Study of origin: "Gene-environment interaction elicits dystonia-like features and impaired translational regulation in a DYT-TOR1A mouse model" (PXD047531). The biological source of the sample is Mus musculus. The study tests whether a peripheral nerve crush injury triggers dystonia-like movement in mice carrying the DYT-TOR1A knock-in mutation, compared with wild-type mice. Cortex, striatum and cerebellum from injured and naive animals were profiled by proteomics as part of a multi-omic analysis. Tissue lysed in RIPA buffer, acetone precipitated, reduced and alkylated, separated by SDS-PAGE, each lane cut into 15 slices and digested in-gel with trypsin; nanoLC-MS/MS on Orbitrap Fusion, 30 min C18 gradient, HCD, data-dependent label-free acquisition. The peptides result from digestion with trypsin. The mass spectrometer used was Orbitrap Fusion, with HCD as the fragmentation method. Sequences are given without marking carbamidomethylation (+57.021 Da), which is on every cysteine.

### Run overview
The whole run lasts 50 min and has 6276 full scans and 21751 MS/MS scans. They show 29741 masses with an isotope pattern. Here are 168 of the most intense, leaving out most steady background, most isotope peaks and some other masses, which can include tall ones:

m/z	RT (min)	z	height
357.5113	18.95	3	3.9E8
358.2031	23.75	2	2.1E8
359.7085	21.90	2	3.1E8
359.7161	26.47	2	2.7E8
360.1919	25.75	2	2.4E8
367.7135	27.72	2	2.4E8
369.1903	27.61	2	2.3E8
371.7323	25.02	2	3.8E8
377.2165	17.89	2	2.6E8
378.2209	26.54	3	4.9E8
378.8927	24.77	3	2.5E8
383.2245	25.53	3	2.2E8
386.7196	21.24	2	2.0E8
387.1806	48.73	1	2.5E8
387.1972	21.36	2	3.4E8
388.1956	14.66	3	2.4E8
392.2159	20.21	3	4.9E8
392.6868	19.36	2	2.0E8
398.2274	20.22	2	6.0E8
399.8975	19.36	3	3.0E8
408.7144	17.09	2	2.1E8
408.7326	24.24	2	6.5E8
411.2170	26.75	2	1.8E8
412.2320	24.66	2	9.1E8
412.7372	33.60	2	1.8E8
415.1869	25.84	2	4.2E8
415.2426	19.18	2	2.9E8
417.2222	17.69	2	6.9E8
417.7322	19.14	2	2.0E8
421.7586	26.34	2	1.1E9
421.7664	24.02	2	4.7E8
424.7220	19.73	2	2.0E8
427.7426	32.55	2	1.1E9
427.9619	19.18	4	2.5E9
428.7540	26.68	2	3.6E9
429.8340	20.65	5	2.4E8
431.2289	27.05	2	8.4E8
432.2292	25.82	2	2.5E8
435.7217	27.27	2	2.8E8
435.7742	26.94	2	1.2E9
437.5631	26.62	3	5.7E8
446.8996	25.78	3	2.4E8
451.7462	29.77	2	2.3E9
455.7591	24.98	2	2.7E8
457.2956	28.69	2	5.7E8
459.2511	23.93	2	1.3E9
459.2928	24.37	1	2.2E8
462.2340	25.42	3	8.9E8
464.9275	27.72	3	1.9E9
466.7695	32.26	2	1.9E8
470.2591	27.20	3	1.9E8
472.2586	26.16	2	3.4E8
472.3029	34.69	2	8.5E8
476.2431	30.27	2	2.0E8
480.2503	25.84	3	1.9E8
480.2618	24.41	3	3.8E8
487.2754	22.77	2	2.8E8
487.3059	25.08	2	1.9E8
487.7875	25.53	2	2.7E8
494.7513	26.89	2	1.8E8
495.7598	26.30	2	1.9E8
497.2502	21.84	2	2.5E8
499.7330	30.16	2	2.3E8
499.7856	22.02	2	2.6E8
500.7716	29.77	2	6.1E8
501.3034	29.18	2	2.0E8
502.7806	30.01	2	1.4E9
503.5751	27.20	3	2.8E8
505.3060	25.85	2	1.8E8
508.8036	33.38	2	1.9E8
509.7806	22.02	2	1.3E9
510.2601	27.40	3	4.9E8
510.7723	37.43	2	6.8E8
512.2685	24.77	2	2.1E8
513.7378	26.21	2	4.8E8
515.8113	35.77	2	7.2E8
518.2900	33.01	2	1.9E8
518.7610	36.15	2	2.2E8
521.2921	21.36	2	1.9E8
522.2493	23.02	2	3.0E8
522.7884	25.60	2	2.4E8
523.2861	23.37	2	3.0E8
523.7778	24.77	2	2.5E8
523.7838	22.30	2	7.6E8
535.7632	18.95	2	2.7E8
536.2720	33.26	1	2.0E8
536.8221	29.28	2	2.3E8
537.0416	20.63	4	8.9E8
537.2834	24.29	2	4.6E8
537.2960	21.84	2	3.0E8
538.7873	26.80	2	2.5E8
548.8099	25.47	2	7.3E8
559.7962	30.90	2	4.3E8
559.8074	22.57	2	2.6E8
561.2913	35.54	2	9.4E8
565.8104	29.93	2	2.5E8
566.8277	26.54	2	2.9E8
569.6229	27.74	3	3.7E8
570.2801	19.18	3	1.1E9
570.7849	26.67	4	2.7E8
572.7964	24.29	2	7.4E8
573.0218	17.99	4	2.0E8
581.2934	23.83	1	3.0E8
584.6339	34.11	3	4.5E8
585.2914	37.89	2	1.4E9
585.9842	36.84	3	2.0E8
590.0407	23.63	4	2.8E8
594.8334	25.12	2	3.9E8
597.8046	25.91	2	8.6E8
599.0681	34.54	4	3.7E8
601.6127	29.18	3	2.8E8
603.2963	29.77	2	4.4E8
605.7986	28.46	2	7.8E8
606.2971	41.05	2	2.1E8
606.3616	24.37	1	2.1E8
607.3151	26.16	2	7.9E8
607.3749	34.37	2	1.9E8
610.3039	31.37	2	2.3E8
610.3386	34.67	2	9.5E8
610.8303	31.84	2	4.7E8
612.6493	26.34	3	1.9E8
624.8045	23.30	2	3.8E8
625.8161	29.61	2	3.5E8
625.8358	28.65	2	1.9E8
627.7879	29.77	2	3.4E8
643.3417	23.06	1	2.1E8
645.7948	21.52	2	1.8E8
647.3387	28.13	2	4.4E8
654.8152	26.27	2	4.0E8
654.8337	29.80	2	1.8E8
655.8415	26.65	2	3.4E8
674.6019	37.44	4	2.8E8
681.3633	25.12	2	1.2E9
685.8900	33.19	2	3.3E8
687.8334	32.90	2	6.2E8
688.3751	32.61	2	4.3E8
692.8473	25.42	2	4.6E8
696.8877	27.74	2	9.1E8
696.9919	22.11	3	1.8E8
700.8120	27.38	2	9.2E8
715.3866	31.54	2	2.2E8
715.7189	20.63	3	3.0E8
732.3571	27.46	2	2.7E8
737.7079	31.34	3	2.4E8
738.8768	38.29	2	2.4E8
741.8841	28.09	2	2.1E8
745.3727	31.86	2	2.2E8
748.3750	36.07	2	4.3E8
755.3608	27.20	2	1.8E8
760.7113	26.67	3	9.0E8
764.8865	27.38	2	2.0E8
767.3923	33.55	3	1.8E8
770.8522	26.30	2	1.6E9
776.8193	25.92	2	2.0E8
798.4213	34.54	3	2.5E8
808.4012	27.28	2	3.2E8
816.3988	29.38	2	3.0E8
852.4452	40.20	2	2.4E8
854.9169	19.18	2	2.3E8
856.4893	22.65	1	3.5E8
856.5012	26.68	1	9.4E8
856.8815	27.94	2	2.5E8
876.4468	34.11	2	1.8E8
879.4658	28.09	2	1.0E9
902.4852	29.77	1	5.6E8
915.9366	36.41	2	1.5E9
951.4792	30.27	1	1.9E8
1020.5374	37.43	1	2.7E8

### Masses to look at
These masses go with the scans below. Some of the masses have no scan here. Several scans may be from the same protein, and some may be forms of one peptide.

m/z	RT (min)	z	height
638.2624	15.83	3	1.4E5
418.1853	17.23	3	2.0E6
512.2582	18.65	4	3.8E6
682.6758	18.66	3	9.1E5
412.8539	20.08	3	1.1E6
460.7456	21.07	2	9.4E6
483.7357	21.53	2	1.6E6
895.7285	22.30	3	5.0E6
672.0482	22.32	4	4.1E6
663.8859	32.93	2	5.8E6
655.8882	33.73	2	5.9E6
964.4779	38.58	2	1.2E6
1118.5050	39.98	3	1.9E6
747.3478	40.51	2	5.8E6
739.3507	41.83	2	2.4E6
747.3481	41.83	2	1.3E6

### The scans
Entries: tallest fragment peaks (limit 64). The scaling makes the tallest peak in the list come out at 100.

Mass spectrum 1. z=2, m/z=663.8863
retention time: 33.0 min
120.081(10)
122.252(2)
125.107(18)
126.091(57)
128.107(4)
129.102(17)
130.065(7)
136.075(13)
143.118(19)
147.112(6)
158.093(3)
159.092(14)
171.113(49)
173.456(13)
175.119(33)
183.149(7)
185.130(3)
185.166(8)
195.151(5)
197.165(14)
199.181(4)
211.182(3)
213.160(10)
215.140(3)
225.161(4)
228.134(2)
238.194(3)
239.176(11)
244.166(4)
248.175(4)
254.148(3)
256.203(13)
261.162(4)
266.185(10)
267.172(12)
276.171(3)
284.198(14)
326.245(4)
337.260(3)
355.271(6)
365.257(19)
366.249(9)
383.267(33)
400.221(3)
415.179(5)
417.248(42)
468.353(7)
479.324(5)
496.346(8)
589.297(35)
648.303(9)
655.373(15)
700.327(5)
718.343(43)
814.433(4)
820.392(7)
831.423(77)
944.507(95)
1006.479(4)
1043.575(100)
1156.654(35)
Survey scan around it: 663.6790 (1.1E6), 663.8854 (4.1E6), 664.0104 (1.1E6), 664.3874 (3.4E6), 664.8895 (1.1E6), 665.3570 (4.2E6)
Assignment: [+42.0106]-KLVIIEGDLER (more likely than not, 80%) or K[+42.0106]LVIIEGDLER (less likely, 15%)
The doubt is over which residue is modified.
Peak labels (best match):
* 143.118 = a1
* 158.093 = y1-NH3
* 171.113 = b1
* 175.119 = y1
* 185.166 = int. LV-CO
* 213.160 = int. LV
* 256.203 = a2
* 266.185 = b2-H2O
* 267.172 = b2-NH3
* 284.198 = b2
* 326.245 = int. LVI
* 355.271 = a3
* 365.257 = b3-H2O
* 383.267 = b3
* 400.221 = y3-NH3
* 417.248 = y3
* 468.353 = a4
* 479.324 = b4-NH3
* 496.346 = b4
* 589.297 = y5
* 655.373 = precursor-NH3^2+
* 700.327 = y6-H2O
* 718.343 = y6
* 831.423 = y7
* 944.507 = y8
* 1043.575 = y9
* 1156.654 = y10

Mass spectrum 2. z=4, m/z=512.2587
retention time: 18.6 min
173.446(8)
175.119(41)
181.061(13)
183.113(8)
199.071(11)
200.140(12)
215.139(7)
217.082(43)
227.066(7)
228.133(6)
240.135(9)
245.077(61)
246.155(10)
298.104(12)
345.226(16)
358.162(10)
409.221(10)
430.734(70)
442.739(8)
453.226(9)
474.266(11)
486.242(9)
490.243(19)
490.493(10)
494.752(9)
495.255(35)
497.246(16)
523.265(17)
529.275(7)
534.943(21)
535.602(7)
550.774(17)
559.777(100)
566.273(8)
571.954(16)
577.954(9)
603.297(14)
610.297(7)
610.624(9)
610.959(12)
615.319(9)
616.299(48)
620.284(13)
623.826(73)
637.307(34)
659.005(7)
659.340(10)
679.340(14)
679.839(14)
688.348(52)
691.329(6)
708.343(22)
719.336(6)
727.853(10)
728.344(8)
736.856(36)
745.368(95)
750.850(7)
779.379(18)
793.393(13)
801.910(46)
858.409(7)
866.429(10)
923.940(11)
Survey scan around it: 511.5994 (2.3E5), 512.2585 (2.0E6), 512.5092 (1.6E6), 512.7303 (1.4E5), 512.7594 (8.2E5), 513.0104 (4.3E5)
Assignment: AKDELNEKEETREEAVR (almost certain, 99%)
Peak labels:
* 175.119 = y1
* 183.113 = b2-NH3
* 200.140 = b2
* 228.133 = int. LN
* 345.226 = y3
* 358.162 = int. DEL
* 430.734 = y7^2+
* 474.266 = y4
* 495.255 = y8^2+
* 497.246 = y12^3+
* 534.943 = y13^3+
* 550.774 = y9-H2O^2+
* 559.777 = y9^2+
* 577.954 = y14^3+
* 615.319 = y10-NH3^2+
* 616.299 = y15^3+
* 623.826 = y10^2+
* 659.005 = y16^3+
* 659.340 = y16^3+ 13C
* 679.340 = y11-H2O^2+
* 679.839 = y11-NH3^2+
* 688.348 = y11^2+
* 736.856 = y12-NH3^2+
* 745.368 = y12^2+
* 793.393 = y13-NH3^2+
* 801.910 = y13^2+
* 866.429 = y14^2+
* 923.940 = y15^2+
Likely interfering peptide: EDAANNYAR (2+, m/z 512.23): b2 245.077, y2 246.155, y3 409.221, y4 523.265, y5 637.307, y6 708.343, y7 779.379

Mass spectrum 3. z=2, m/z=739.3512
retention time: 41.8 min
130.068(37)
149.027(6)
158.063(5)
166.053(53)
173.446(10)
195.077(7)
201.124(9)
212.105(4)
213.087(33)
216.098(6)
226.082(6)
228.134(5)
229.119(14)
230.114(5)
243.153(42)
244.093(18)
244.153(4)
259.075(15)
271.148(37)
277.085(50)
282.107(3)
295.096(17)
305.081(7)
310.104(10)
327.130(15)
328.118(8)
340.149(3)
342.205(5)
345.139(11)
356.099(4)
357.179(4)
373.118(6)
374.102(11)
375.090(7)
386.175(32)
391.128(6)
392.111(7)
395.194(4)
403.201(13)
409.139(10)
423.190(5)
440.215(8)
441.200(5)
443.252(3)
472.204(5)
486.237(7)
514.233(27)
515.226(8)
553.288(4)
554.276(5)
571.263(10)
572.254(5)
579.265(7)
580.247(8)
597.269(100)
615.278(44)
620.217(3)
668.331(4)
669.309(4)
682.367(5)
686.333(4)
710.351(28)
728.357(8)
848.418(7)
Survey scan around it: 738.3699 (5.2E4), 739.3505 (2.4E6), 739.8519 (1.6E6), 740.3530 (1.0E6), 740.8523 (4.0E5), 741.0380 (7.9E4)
Assignment: [+26.0157]-MLDQTLLDLNEM[+15.9949] (highly likely, 90%)
Peak labels:
* 130.068 = a1
* 158.063 = b1
* 166.053 = y1
* 201.124 = int. LD-CO
* 212.105 = int. QT-H2O
* 216.098 = int. DQ-CO
* 228.134 = int. LN
* 229.119 = int. LD
* 230.114 = int. QT
* 243.153 = a2
* 244.093 = int. DQ
* 271.148 = b2
* 277.085 = y2-H2O
* 295.096 = y2
* 342.205 = int. LLD
* 345.139 = y3-CH4SO
* 357.179 = int. LDQ
* 386.175 = b3
* 391.128 = y3-H2O
* 392.111 = y3-NH3
* 409.139 = y3
* 443.252 = int. TLLD
* 472.204 = int. DLNE
* 486.237 = a4
* 514.233 = b4
* 597.269 = b5-H2O
* 615.278 = b5
* 620.217 = y5-NH3
* 686.333 = y6-CH4SO
* 710.351 = b6-H2O

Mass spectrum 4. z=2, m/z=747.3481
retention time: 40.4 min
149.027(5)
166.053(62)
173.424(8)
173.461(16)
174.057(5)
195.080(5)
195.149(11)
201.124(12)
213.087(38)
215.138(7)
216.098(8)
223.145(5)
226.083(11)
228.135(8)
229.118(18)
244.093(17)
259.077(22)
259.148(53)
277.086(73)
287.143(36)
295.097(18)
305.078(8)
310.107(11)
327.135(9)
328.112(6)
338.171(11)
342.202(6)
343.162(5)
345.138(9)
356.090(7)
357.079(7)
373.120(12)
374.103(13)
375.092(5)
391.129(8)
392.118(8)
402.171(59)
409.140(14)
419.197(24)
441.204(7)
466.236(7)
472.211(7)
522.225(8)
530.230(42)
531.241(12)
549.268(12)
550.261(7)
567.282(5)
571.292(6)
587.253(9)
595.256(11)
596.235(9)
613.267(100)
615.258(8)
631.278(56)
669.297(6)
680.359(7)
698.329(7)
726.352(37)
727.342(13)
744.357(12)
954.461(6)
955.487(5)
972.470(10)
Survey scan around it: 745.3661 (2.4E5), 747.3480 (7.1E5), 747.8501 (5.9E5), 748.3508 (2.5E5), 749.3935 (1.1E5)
Against scan 3, this peptide measures about 15.99 Da heavier. Recurring here: scan 3's y1, y2 and y3. Moved by the same mass: that scan's b1 to 174.057, b2 to 287.143, b3 to 402.171, b4 to 530.230, b5 to 631.278.
Assignment: [+42.0106]-MLDQTLLDLNEM[+15.9949] (highly likely, 90%)
Peak labels:
* 166.053 = y1
* 174.057 = b1
* 201.124 = int. LD-CO
* 215.138 = int. TL
* 216.098 = int. DQ-CO
* 228.135 = int. LN
* 229.118 = int. LD
* 244.093 = int. DQ
* 259.148 = a2
* 277.086 = y2-H2O
* 287.143 = b2
* 295.097 = y2
* 342.202 = int. LLD
* 343.162 = int. DLN
* 391.129 = y3-H2O
* 392.118 = y3-NH3
* 402.171 = b3
* 409.140 = y3
* 522.225 = y4
* 530.230 = b4
* 613.267 = b5-H2O
* 631.278 = b5
* 726.352 = b6-H2O
* 727.342 = b6-NH3
* 744.357 = b6
* 954.461 = b8-H2O
* 972.470 = b8

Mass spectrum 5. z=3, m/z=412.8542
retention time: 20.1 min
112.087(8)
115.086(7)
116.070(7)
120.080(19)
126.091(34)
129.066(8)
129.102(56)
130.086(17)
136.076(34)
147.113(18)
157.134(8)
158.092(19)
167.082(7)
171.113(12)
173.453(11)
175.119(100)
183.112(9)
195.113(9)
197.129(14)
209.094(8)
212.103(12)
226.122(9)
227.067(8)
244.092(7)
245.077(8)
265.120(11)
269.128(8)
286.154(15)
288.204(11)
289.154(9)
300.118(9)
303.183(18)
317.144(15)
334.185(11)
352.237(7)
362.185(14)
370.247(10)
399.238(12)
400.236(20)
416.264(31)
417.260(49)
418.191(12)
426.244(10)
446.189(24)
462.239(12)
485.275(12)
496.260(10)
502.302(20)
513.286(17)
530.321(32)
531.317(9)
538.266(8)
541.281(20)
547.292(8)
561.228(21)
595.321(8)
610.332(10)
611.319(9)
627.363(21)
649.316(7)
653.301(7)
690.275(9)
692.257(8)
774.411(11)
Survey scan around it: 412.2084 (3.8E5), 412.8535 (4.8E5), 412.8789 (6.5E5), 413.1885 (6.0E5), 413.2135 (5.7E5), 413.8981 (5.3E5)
Assignment: CREMDEQIR (almost certain, 99%)
Peak labels:
* 112.087 = imm R-NH3
* 158.092 = y1-NH3
* 175.119 = y1
* 288.204 = y2
* 300.118 = b2-NH3
* 317.144 = b2
* 399.238 = y3-NH3
* 416.264 = y3
* 418.191 = a3
* 446.189 = b3
* 692.257 = b5

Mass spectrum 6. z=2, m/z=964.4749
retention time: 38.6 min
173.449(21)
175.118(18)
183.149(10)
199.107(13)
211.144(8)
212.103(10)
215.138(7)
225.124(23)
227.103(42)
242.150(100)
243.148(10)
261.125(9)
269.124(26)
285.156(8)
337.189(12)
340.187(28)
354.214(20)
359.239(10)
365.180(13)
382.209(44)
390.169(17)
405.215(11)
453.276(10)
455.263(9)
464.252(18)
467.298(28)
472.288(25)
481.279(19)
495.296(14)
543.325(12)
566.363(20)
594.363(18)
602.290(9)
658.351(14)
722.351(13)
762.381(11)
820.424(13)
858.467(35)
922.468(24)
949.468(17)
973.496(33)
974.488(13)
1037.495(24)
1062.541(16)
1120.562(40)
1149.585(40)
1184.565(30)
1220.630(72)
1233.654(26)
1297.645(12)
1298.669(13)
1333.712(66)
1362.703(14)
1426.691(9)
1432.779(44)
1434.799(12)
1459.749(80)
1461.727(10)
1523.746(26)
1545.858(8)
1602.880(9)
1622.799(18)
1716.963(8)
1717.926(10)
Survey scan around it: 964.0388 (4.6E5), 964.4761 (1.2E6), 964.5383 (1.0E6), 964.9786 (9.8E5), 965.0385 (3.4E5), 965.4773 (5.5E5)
Assignment: LQYPELFDSLSM[+15.9949]EALR (almost certain, 99%)
Peak labels:
* 175.118 = y1
* 225.124 = b2-NH3
* 242.150 = b2
* 340.187 = int. PEL
* 359.239 = y3
* 390.169 = int. YPE
* 405.215 = b3
* 658.351 = y6-CH4SO
* 722.351 = y6
* 762.381 = y13^2+
* 858.467 = y8-CH4SO
* 922.468 = y8
* 973.496 = y9-CH4SO
* 1037.495 = y9
* 1120.562 = y10-CH4SO
* 1184.565 = y10
* 1233.654 = y11-CH4SO
* 1297.645 = y11
* 1426.691 = y12
* 1459.749 = y13-CH4SO
* 1523.746 = y13
* 1622.799 = y14-CH4SO

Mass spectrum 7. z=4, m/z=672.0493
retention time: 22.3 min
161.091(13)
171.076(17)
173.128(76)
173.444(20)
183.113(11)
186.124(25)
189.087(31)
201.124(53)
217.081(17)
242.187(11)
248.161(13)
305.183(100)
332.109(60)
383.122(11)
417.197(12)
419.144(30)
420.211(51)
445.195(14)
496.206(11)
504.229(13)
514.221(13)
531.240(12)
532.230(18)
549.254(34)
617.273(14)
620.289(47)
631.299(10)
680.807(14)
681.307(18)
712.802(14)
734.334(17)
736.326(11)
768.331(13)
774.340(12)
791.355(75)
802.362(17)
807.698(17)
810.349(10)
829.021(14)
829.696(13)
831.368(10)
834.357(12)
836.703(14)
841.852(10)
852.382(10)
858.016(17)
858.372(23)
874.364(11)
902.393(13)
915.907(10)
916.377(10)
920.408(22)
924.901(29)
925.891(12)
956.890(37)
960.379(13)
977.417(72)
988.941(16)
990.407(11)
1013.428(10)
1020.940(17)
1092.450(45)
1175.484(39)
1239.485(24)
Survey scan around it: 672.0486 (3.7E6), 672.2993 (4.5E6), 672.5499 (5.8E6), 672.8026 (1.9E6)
Assignment: LSTDDLKTEEEGKM[+15.9949]DGEGNAEDGTK (almost certain, 99%)
Peak labels:
* 161.091 = int. ST-CO
* 171.076 = int. ST-H2O
* 173.128 = a2
* 183.113 = b2-H2O
* 186.124 = int. GK
* 189.087 = int. ST
* 201.124 = b2
* 217.081 = int. TD
* 242.187 = int. LK
* 248.161 = y2
* 305.183 = y3
* 332.109 = int. TDD
* 417.197 = b4
* 419.144 = int. STDD
* 420.211 = y4
* 445.195 = int. TDDL
* 504.229 = a5
* 514.221 = b5-H2O
* 531.240 = y5-H2O
* 532.230 = b5
* 549.254 = y5
* 620.289 = y6
* 631.299 = b11^2+
* 680.807 = y14-CH4SO^2+
* 681.307 = y14-CH4SO^2+ 13C
* 712.802 = y14^2+
* 734.334 = y7
* 768.331 = y15-H2O^2+
* 774.340 = y8-NH3
* 791.355 = y8
* 829.021 = y23^3+
* 841.852 = y16^2+
* 902.393 = y9-H2O
* 920.408 = y9
* 956.890 = y18^2+
* 960.379 = y10-NH3
* 977.417 = y10
* 988.941 = y19-CH4SO^2+
* 1020.940 = y19^2+
* 1092.450 = y11
* 1175.484 = y12-CH4SO
* 1239.485 = y12

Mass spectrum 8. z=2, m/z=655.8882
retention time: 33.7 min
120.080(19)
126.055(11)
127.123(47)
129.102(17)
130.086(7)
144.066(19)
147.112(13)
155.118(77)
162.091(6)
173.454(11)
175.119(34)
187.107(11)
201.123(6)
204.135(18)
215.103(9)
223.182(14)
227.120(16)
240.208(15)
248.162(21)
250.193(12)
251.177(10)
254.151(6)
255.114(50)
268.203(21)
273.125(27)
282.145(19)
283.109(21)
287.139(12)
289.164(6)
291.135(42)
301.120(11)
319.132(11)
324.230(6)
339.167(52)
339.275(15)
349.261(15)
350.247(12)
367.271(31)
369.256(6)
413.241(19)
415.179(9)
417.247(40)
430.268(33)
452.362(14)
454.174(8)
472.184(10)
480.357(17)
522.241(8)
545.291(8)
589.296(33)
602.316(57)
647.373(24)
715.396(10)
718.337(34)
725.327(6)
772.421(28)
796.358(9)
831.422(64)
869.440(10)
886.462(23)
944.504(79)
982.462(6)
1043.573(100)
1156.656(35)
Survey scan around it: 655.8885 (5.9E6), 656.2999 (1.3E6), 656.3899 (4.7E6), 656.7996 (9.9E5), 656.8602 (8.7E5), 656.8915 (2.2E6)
Assignment: [+26.0157]-KLVIIEGDLER (highly likely, 90%)
Peak labels:
* 127.123 = a1
* 155.118 = b1
* 175.119 = y1
* 240.208 = a2
* 250.193 = b2-H2O
* 251.177 = b2-NH3
* 268.203 = b2
* 287.139 = y2-NH3
* 339.275 = a3
* 349.261 = b3-H2O
* 350.247 = b3-NH3
* 367.271 = b3
* 413.241 = int. IIEG
* 415.179 = int. IEGD
* 417.247 = y3
* 452.362 = a4
* 480.357 = b4
* 589.296 = y5
* 647.373 = precursor-NH3^2+
* 718.337 = y6
* 831.422 = y7
* 944.504 = y8
* 1043.573 = y9
* 1156.656 = y10

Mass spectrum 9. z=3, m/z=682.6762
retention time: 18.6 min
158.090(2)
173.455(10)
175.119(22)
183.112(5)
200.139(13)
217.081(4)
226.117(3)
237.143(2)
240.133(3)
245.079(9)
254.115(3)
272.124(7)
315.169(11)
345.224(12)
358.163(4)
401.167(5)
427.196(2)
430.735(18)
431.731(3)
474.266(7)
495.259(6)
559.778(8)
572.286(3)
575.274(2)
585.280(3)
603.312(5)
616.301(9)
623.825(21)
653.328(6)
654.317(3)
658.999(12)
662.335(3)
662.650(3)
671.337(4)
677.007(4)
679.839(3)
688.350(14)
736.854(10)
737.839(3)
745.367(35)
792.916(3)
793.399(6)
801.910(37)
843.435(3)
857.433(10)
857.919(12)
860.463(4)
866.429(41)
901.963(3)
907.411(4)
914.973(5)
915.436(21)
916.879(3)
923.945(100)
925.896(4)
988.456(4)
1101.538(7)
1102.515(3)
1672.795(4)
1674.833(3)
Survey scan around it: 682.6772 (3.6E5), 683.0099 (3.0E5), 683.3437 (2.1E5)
Same neutral mass as scan 2, in a different charge state and at about the same time. Shared peaks include that scan's y10^2+, y11^2+, y12^2+, y13^2+, y14^2+, y15^2+, y15^3+ and y16^3+.
Assignment: AKDELNEKEETREEAVR (almost certain, 99%)
Peak labels:
* 158.090 = y1-NH3
* 175.119 = y1
* 183.112 = b2-NH3
* 200.139 = b2
* 217.081 = int. DE-CO
* 245.079 = int. DE
* 315.169 = b3
* 345.224 = y3
* 358.163 = int. DEL
* 430.735 = y7^2+
* 474.266 = y4
* 495.259 = y8^2+
* 559.778 = y9^2+
* 585.280 = b10-NH3^2+
* 603.312 = y5
* 616.301 = y15^3+
* 623.825 = y10^2+
* 653.328 = b6-H2O
* 654.317 = b6-NH3
* 658.999 = y16^3+
* 671.337 = b6
* 677.007 = precursor-NH3^3+
* 679.839 = y11-NH3^2+
* 688.350 = y11^2+
* 736.854 = y12-NH3^2+
* 745.367 = y12^2+
* 792.916 = y13-H2O^2+
* 793.399 = y13-NH3^2+
* 801.910 = y13^2+
* 843.435 = y7-NH3
* 857.433 = y14-H2O^2+
* 857.919 = y14-NH3^2+
* 860.463 = y7
* 866.429 = y14^2+
* 915.436 = y15-NH3^2+
* 923.945 = y15^2+

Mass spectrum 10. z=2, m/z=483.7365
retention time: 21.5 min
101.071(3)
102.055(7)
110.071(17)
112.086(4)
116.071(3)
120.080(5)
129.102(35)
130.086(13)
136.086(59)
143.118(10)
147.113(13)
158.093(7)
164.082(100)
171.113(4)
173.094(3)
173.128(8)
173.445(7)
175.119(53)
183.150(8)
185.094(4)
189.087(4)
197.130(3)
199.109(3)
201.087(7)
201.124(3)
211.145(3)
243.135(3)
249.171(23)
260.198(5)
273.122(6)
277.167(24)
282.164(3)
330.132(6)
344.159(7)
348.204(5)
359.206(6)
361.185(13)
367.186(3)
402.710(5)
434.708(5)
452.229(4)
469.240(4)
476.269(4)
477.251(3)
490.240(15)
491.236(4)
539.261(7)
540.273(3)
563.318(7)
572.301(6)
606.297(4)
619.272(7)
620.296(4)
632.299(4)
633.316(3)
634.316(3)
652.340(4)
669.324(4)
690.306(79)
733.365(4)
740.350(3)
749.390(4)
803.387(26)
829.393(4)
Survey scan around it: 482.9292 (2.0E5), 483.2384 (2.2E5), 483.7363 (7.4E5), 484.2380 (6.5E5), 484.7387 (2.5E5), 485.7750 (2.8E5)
Assignment: [+26.0157]-HIAEEADR (highly likely, 85%)
Peak labels:
* 102.055 = imm E
* 110.071 = imm H
* 112.086 = imm R-NH3
* 136.086 = a1
* 158.093 = y1-NH3
* 164.082 = b1
* 173.094 = int. AE-CO
* 175.119 = y1
* 201.087 = int. AE
* 249.171 = a2
* 273.122 = y2-NH3
* 277.167 = b2
* 330.132 = int. AEE
* 344.159 = y3-NH3
* 348.204 = b3
* 361.185 = y3
* 477.251 = b4
* 606.297 = b5
* 619.272 = y5
* 690.306 = y6
* 803.387 = y7

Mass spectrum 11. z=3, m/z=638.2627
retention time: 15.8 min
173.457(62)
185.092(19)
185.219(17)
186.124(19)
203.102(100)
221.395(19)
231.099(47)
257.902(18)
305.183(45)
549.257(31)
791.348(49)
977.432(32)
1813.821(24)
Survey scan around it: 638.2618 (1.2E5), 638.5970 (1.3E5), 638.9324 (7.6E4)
Relative to scan 7, the neutral mass is about 772.40 Da lighter. Recurring here: scan 7's y3, y5, y8 and y10.
Assignment: TEEEGKM[+15.9949]DGEGNAEDGTK (highly likely, 90%)
Peak labels:
* 186.124 = int. GK
* 203.102 = a2
* 231.099 = b2
* 305.183 = y3
* 549.257 = y5
* 791.348 = y8
* 977.432 = y10

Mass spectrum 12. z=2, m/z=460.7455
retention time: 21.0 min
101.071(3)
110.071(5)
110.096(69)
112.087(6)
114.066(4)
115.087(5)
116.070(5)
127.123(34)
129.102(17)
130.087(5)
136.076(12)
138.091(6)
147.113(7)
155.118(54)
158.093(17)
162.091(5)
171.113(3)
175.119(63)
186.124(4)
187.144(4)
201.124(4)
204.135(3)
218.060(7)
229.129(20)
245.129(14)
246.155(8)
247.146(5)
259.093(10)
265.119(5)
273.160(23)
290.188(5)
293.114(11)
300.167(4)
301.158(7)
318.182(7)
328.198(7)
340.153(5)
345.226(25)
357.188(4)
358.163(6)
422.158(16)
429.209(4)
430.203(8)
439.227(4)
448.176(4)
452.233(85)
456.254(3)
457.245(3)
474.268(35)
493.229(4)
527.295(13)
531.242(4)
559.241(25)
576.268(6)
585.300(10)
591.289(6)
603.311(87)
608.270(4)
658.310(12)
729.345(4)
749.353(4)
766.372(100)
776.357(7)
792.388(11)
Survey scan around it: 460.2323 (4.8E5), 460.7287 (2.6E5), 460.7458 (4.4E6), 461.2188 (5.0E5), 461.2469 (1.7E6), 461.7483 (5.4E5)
Assignment: [+26.0157]-KYEEVAR (highly likely, 90%)
Peak labels:
* 112.087 = imm R-NH3
* 127.123 = a1
* 136.076 = imm Y
* 155.118 = b1
* 158.093 = y1-NH3
* 171.113 = int. VA
* 175.119 = y1
* 229.129 = y2-NH3
* 246.155 = y2
* 259.093 = int. EE
* 265.119 = int. YE-CO
* 290.188 = a2
* 293.114 = int. YE
* 301.158 = b2-NH3
* 318.182 = b2
* 328.198 = y3-NH3
* 340.153 = int. EEV-H2O
* 345.226 = y3
* 358.163 = int. EEV
* 422.158 = int. YEE
* 429.209 = b3-H2O
* 430.203 = b3-NH3
* 452.233 = precursor-NH3^2+
* 456.254 = y4-H2O
* 457.245 = y4-NH3
* 474.268 = y4
* 559.241 = b4-NH3
* 576.268 = b4
* 585.300 = y5-H2O
* 603.311 = y5
* 658.310 = b5-NH3
* 729.345 = b6-NH3
* 749.353 = y6-NH3
* 766.372 = y6

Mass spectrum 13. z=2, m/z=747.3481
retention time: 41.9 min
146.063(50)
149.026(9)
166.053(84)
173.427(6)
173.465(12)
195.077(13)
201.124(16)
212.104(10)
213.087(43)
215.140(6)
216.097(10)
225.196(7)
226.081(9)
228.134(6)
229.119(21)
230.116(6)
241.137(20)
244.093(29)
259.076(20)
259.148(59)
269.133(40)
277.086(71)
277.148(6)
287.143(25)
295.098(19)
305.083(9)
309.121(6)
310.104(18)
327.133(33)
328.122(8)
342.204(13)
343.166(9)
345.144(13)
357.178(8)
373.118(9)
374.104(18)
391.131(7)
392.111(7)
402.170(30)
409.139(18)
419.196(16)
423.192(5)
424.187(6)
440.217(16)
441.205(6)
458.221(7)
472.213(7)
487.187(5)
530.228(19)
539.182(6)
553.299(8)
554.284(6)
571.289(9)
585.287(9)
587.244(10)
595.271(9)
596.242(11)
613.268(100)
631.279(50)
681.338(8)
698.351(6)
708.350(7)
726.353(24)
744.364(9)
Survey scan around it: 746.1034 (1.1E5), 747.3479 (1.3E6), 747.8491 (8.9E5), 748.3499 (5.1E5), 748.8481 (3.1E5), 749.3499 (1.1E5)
Same precursor as scan 4. Recurring here: that scan's b2, b3, b4, b5, b6, y1, y2 and y3.
Assignment: [+42.0106]-MLDQTLLDLNEM[+15.9949] (highly likely, 90%)
Peak labels:
* 146.063 = a1
* 166.053 = y1
* 201.124 = int. LD-CO
* 212.104 = int. QT-H2O
* 215.140 = int. TL
* 216.097 = int. DQ-CO
* 228.134 = int. LN
* 229.119 = int. LD
* 230.116 = int. QT
* 244.093 = int. DQ
* 259.148 = a2
* 269.133 = b2-H2O
* 277.086 = y2-H2O
* 287.143 = b2
* 295.098 = y2
* 342.204 = int. LLD
* 345.144 = y3-CH4SO
* 357.178 = int. LDQ
* 391.131 = y3-H2O
* 392.111 = y3-NH3
* 402.170 = b3
* 409.139 = y3
* 530.228 = b4
* 613.268 = b5-H2O
* 631.279 = b5
* 726.353 = b6-H2O
* 744.364 = b6

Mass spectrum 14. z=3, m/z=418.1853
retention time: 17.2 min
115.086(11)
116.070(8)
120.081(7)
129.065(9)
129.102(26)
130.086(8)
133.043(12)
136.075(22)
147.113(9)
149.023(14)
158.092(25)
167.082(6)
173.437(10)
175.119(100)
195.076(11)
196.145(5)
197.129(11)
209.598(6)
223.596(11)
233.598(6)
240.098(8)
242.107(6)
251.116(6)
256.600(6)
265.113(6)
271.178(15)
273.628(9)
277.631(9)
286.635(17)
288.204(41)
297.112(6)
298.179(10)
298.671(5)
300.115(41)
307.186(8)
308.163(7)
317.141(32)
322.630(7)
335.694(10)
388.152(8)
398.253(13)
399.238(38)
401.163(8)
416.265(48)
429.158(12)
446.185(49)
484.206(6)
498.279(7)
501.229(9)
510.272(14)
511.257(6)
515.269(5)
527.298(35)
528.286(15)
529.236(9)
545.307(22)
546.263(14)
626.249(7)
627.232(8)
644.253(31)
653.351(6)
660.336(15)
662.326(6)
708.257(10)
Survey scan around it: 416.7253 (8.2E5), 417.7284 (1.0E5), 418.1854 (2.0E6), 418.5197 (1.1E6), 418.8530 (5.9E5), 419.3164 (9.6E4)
Relative to scan 5, this peptide measures about 15.99 Da heavier. The peaks in common include that scan's b2, b3, y1, y2 and y3. Moved by the same mass: scan 5's b5 to 708.257.
Assignment: CREM[+15.9949]DEQIR (almost certain, 99%)
Peak labels:
* 133.043 = a1
* 158.092 = y1-NH3
* 175.119 = y1
* 223.596 = b3^2+
* 271.178 = y2-NH3
* 288.204 = y2
* 297.112 = b4^2+
* 300.115 = b2-NH3
* 317.141 = b2
* 398.253 = y3-H2O
* 399.238 = y3-NH3
* 416.265 = y3
* 429.158 = b3-NH3
* 446.185 = b3
* 527.298 = y4-H2O
* 528.286 = y4-NH3
* 545.307 = y4
* 644.253 = b5-CH4SO
* 660.336 = y5
* 708.257 = b5

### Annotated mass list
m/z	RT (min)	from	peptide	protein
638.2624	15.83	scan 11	TEEEGKM[+15.9949]DGEGNAEDGTK	Scn2b
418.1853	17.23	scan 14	CREM[+15.9949]DEQIR	Tpm3 (or a close relative)
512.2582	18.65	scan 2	AKDELNEKEETREEAVR	Rlbp1
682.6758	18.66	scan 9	AKDELNEKEETREEAVR	Rlbp1
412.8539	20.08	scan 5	CREMDEQIR	Tpm3 (or a close relative)
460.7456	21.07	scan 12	[+26.0157]-KYEEVAR	Tpm3 (or a close relative)
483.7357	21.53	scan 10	[+26.0157]-HIAEEADR	Tpm3 (or a close relative)
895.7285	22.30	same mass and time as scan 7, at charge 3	LSTDDLKTEEEGKM[+15.9949]DGEGNAEDGTK	Scn2b
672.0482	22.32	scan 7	LSTDDLKTEEEGKM[+15.9949]DGEGNAEDGTK	Scn2b
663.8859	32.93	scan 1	[+42.0106]-KLVIIEGDLER (site uncertain)	Tpm3 (or a close relative)
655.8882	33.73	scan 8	[+26.0157]-KLVIIEGDLER	Tpm3 (or a close relative)
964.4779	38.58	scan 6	LQYPELFDSLSM[+15.9949]EALR	Rlbp1
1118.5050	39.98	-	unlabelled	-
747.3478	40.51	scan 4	[+42.0106]-MLDQTLLDLNEM[+15.9949]	Tpm3 (or a close relative)
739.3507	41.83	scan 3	[+26.0157]-MLDQTLLDLNEM[+15.9949]	Tpm3 (or a close relative)
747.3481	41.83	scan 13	[+42.0106]-MLDQTLLDLNEM[+15.9949]	Tpm3 (or a close relative)

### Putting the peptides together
- Scans 1, 3, 4, 5, 8, 10, 12, 13 and 14: 5 peptides of Isoform 2 of Tropomyosin alpha-3 chain (Tpm3, P21107-2). These scans cover residues 117-142, 154-162 and 237-248 of its 248 residues. Each could also come from a close relative.
- Scans 2, 6 and 9: 2 peptides of Retinaldehyde-binding protein 1 (Rlbp1, Q9Z275). These scans cover residues 48-64 and 122-137 of its 317 residues.
- Scans 7 and 11: 2 peptides of Sodium channel regulatory subunit beta-2 (Scn2b, Q56A07). These scans cover residues 191-215 of its 215 residues.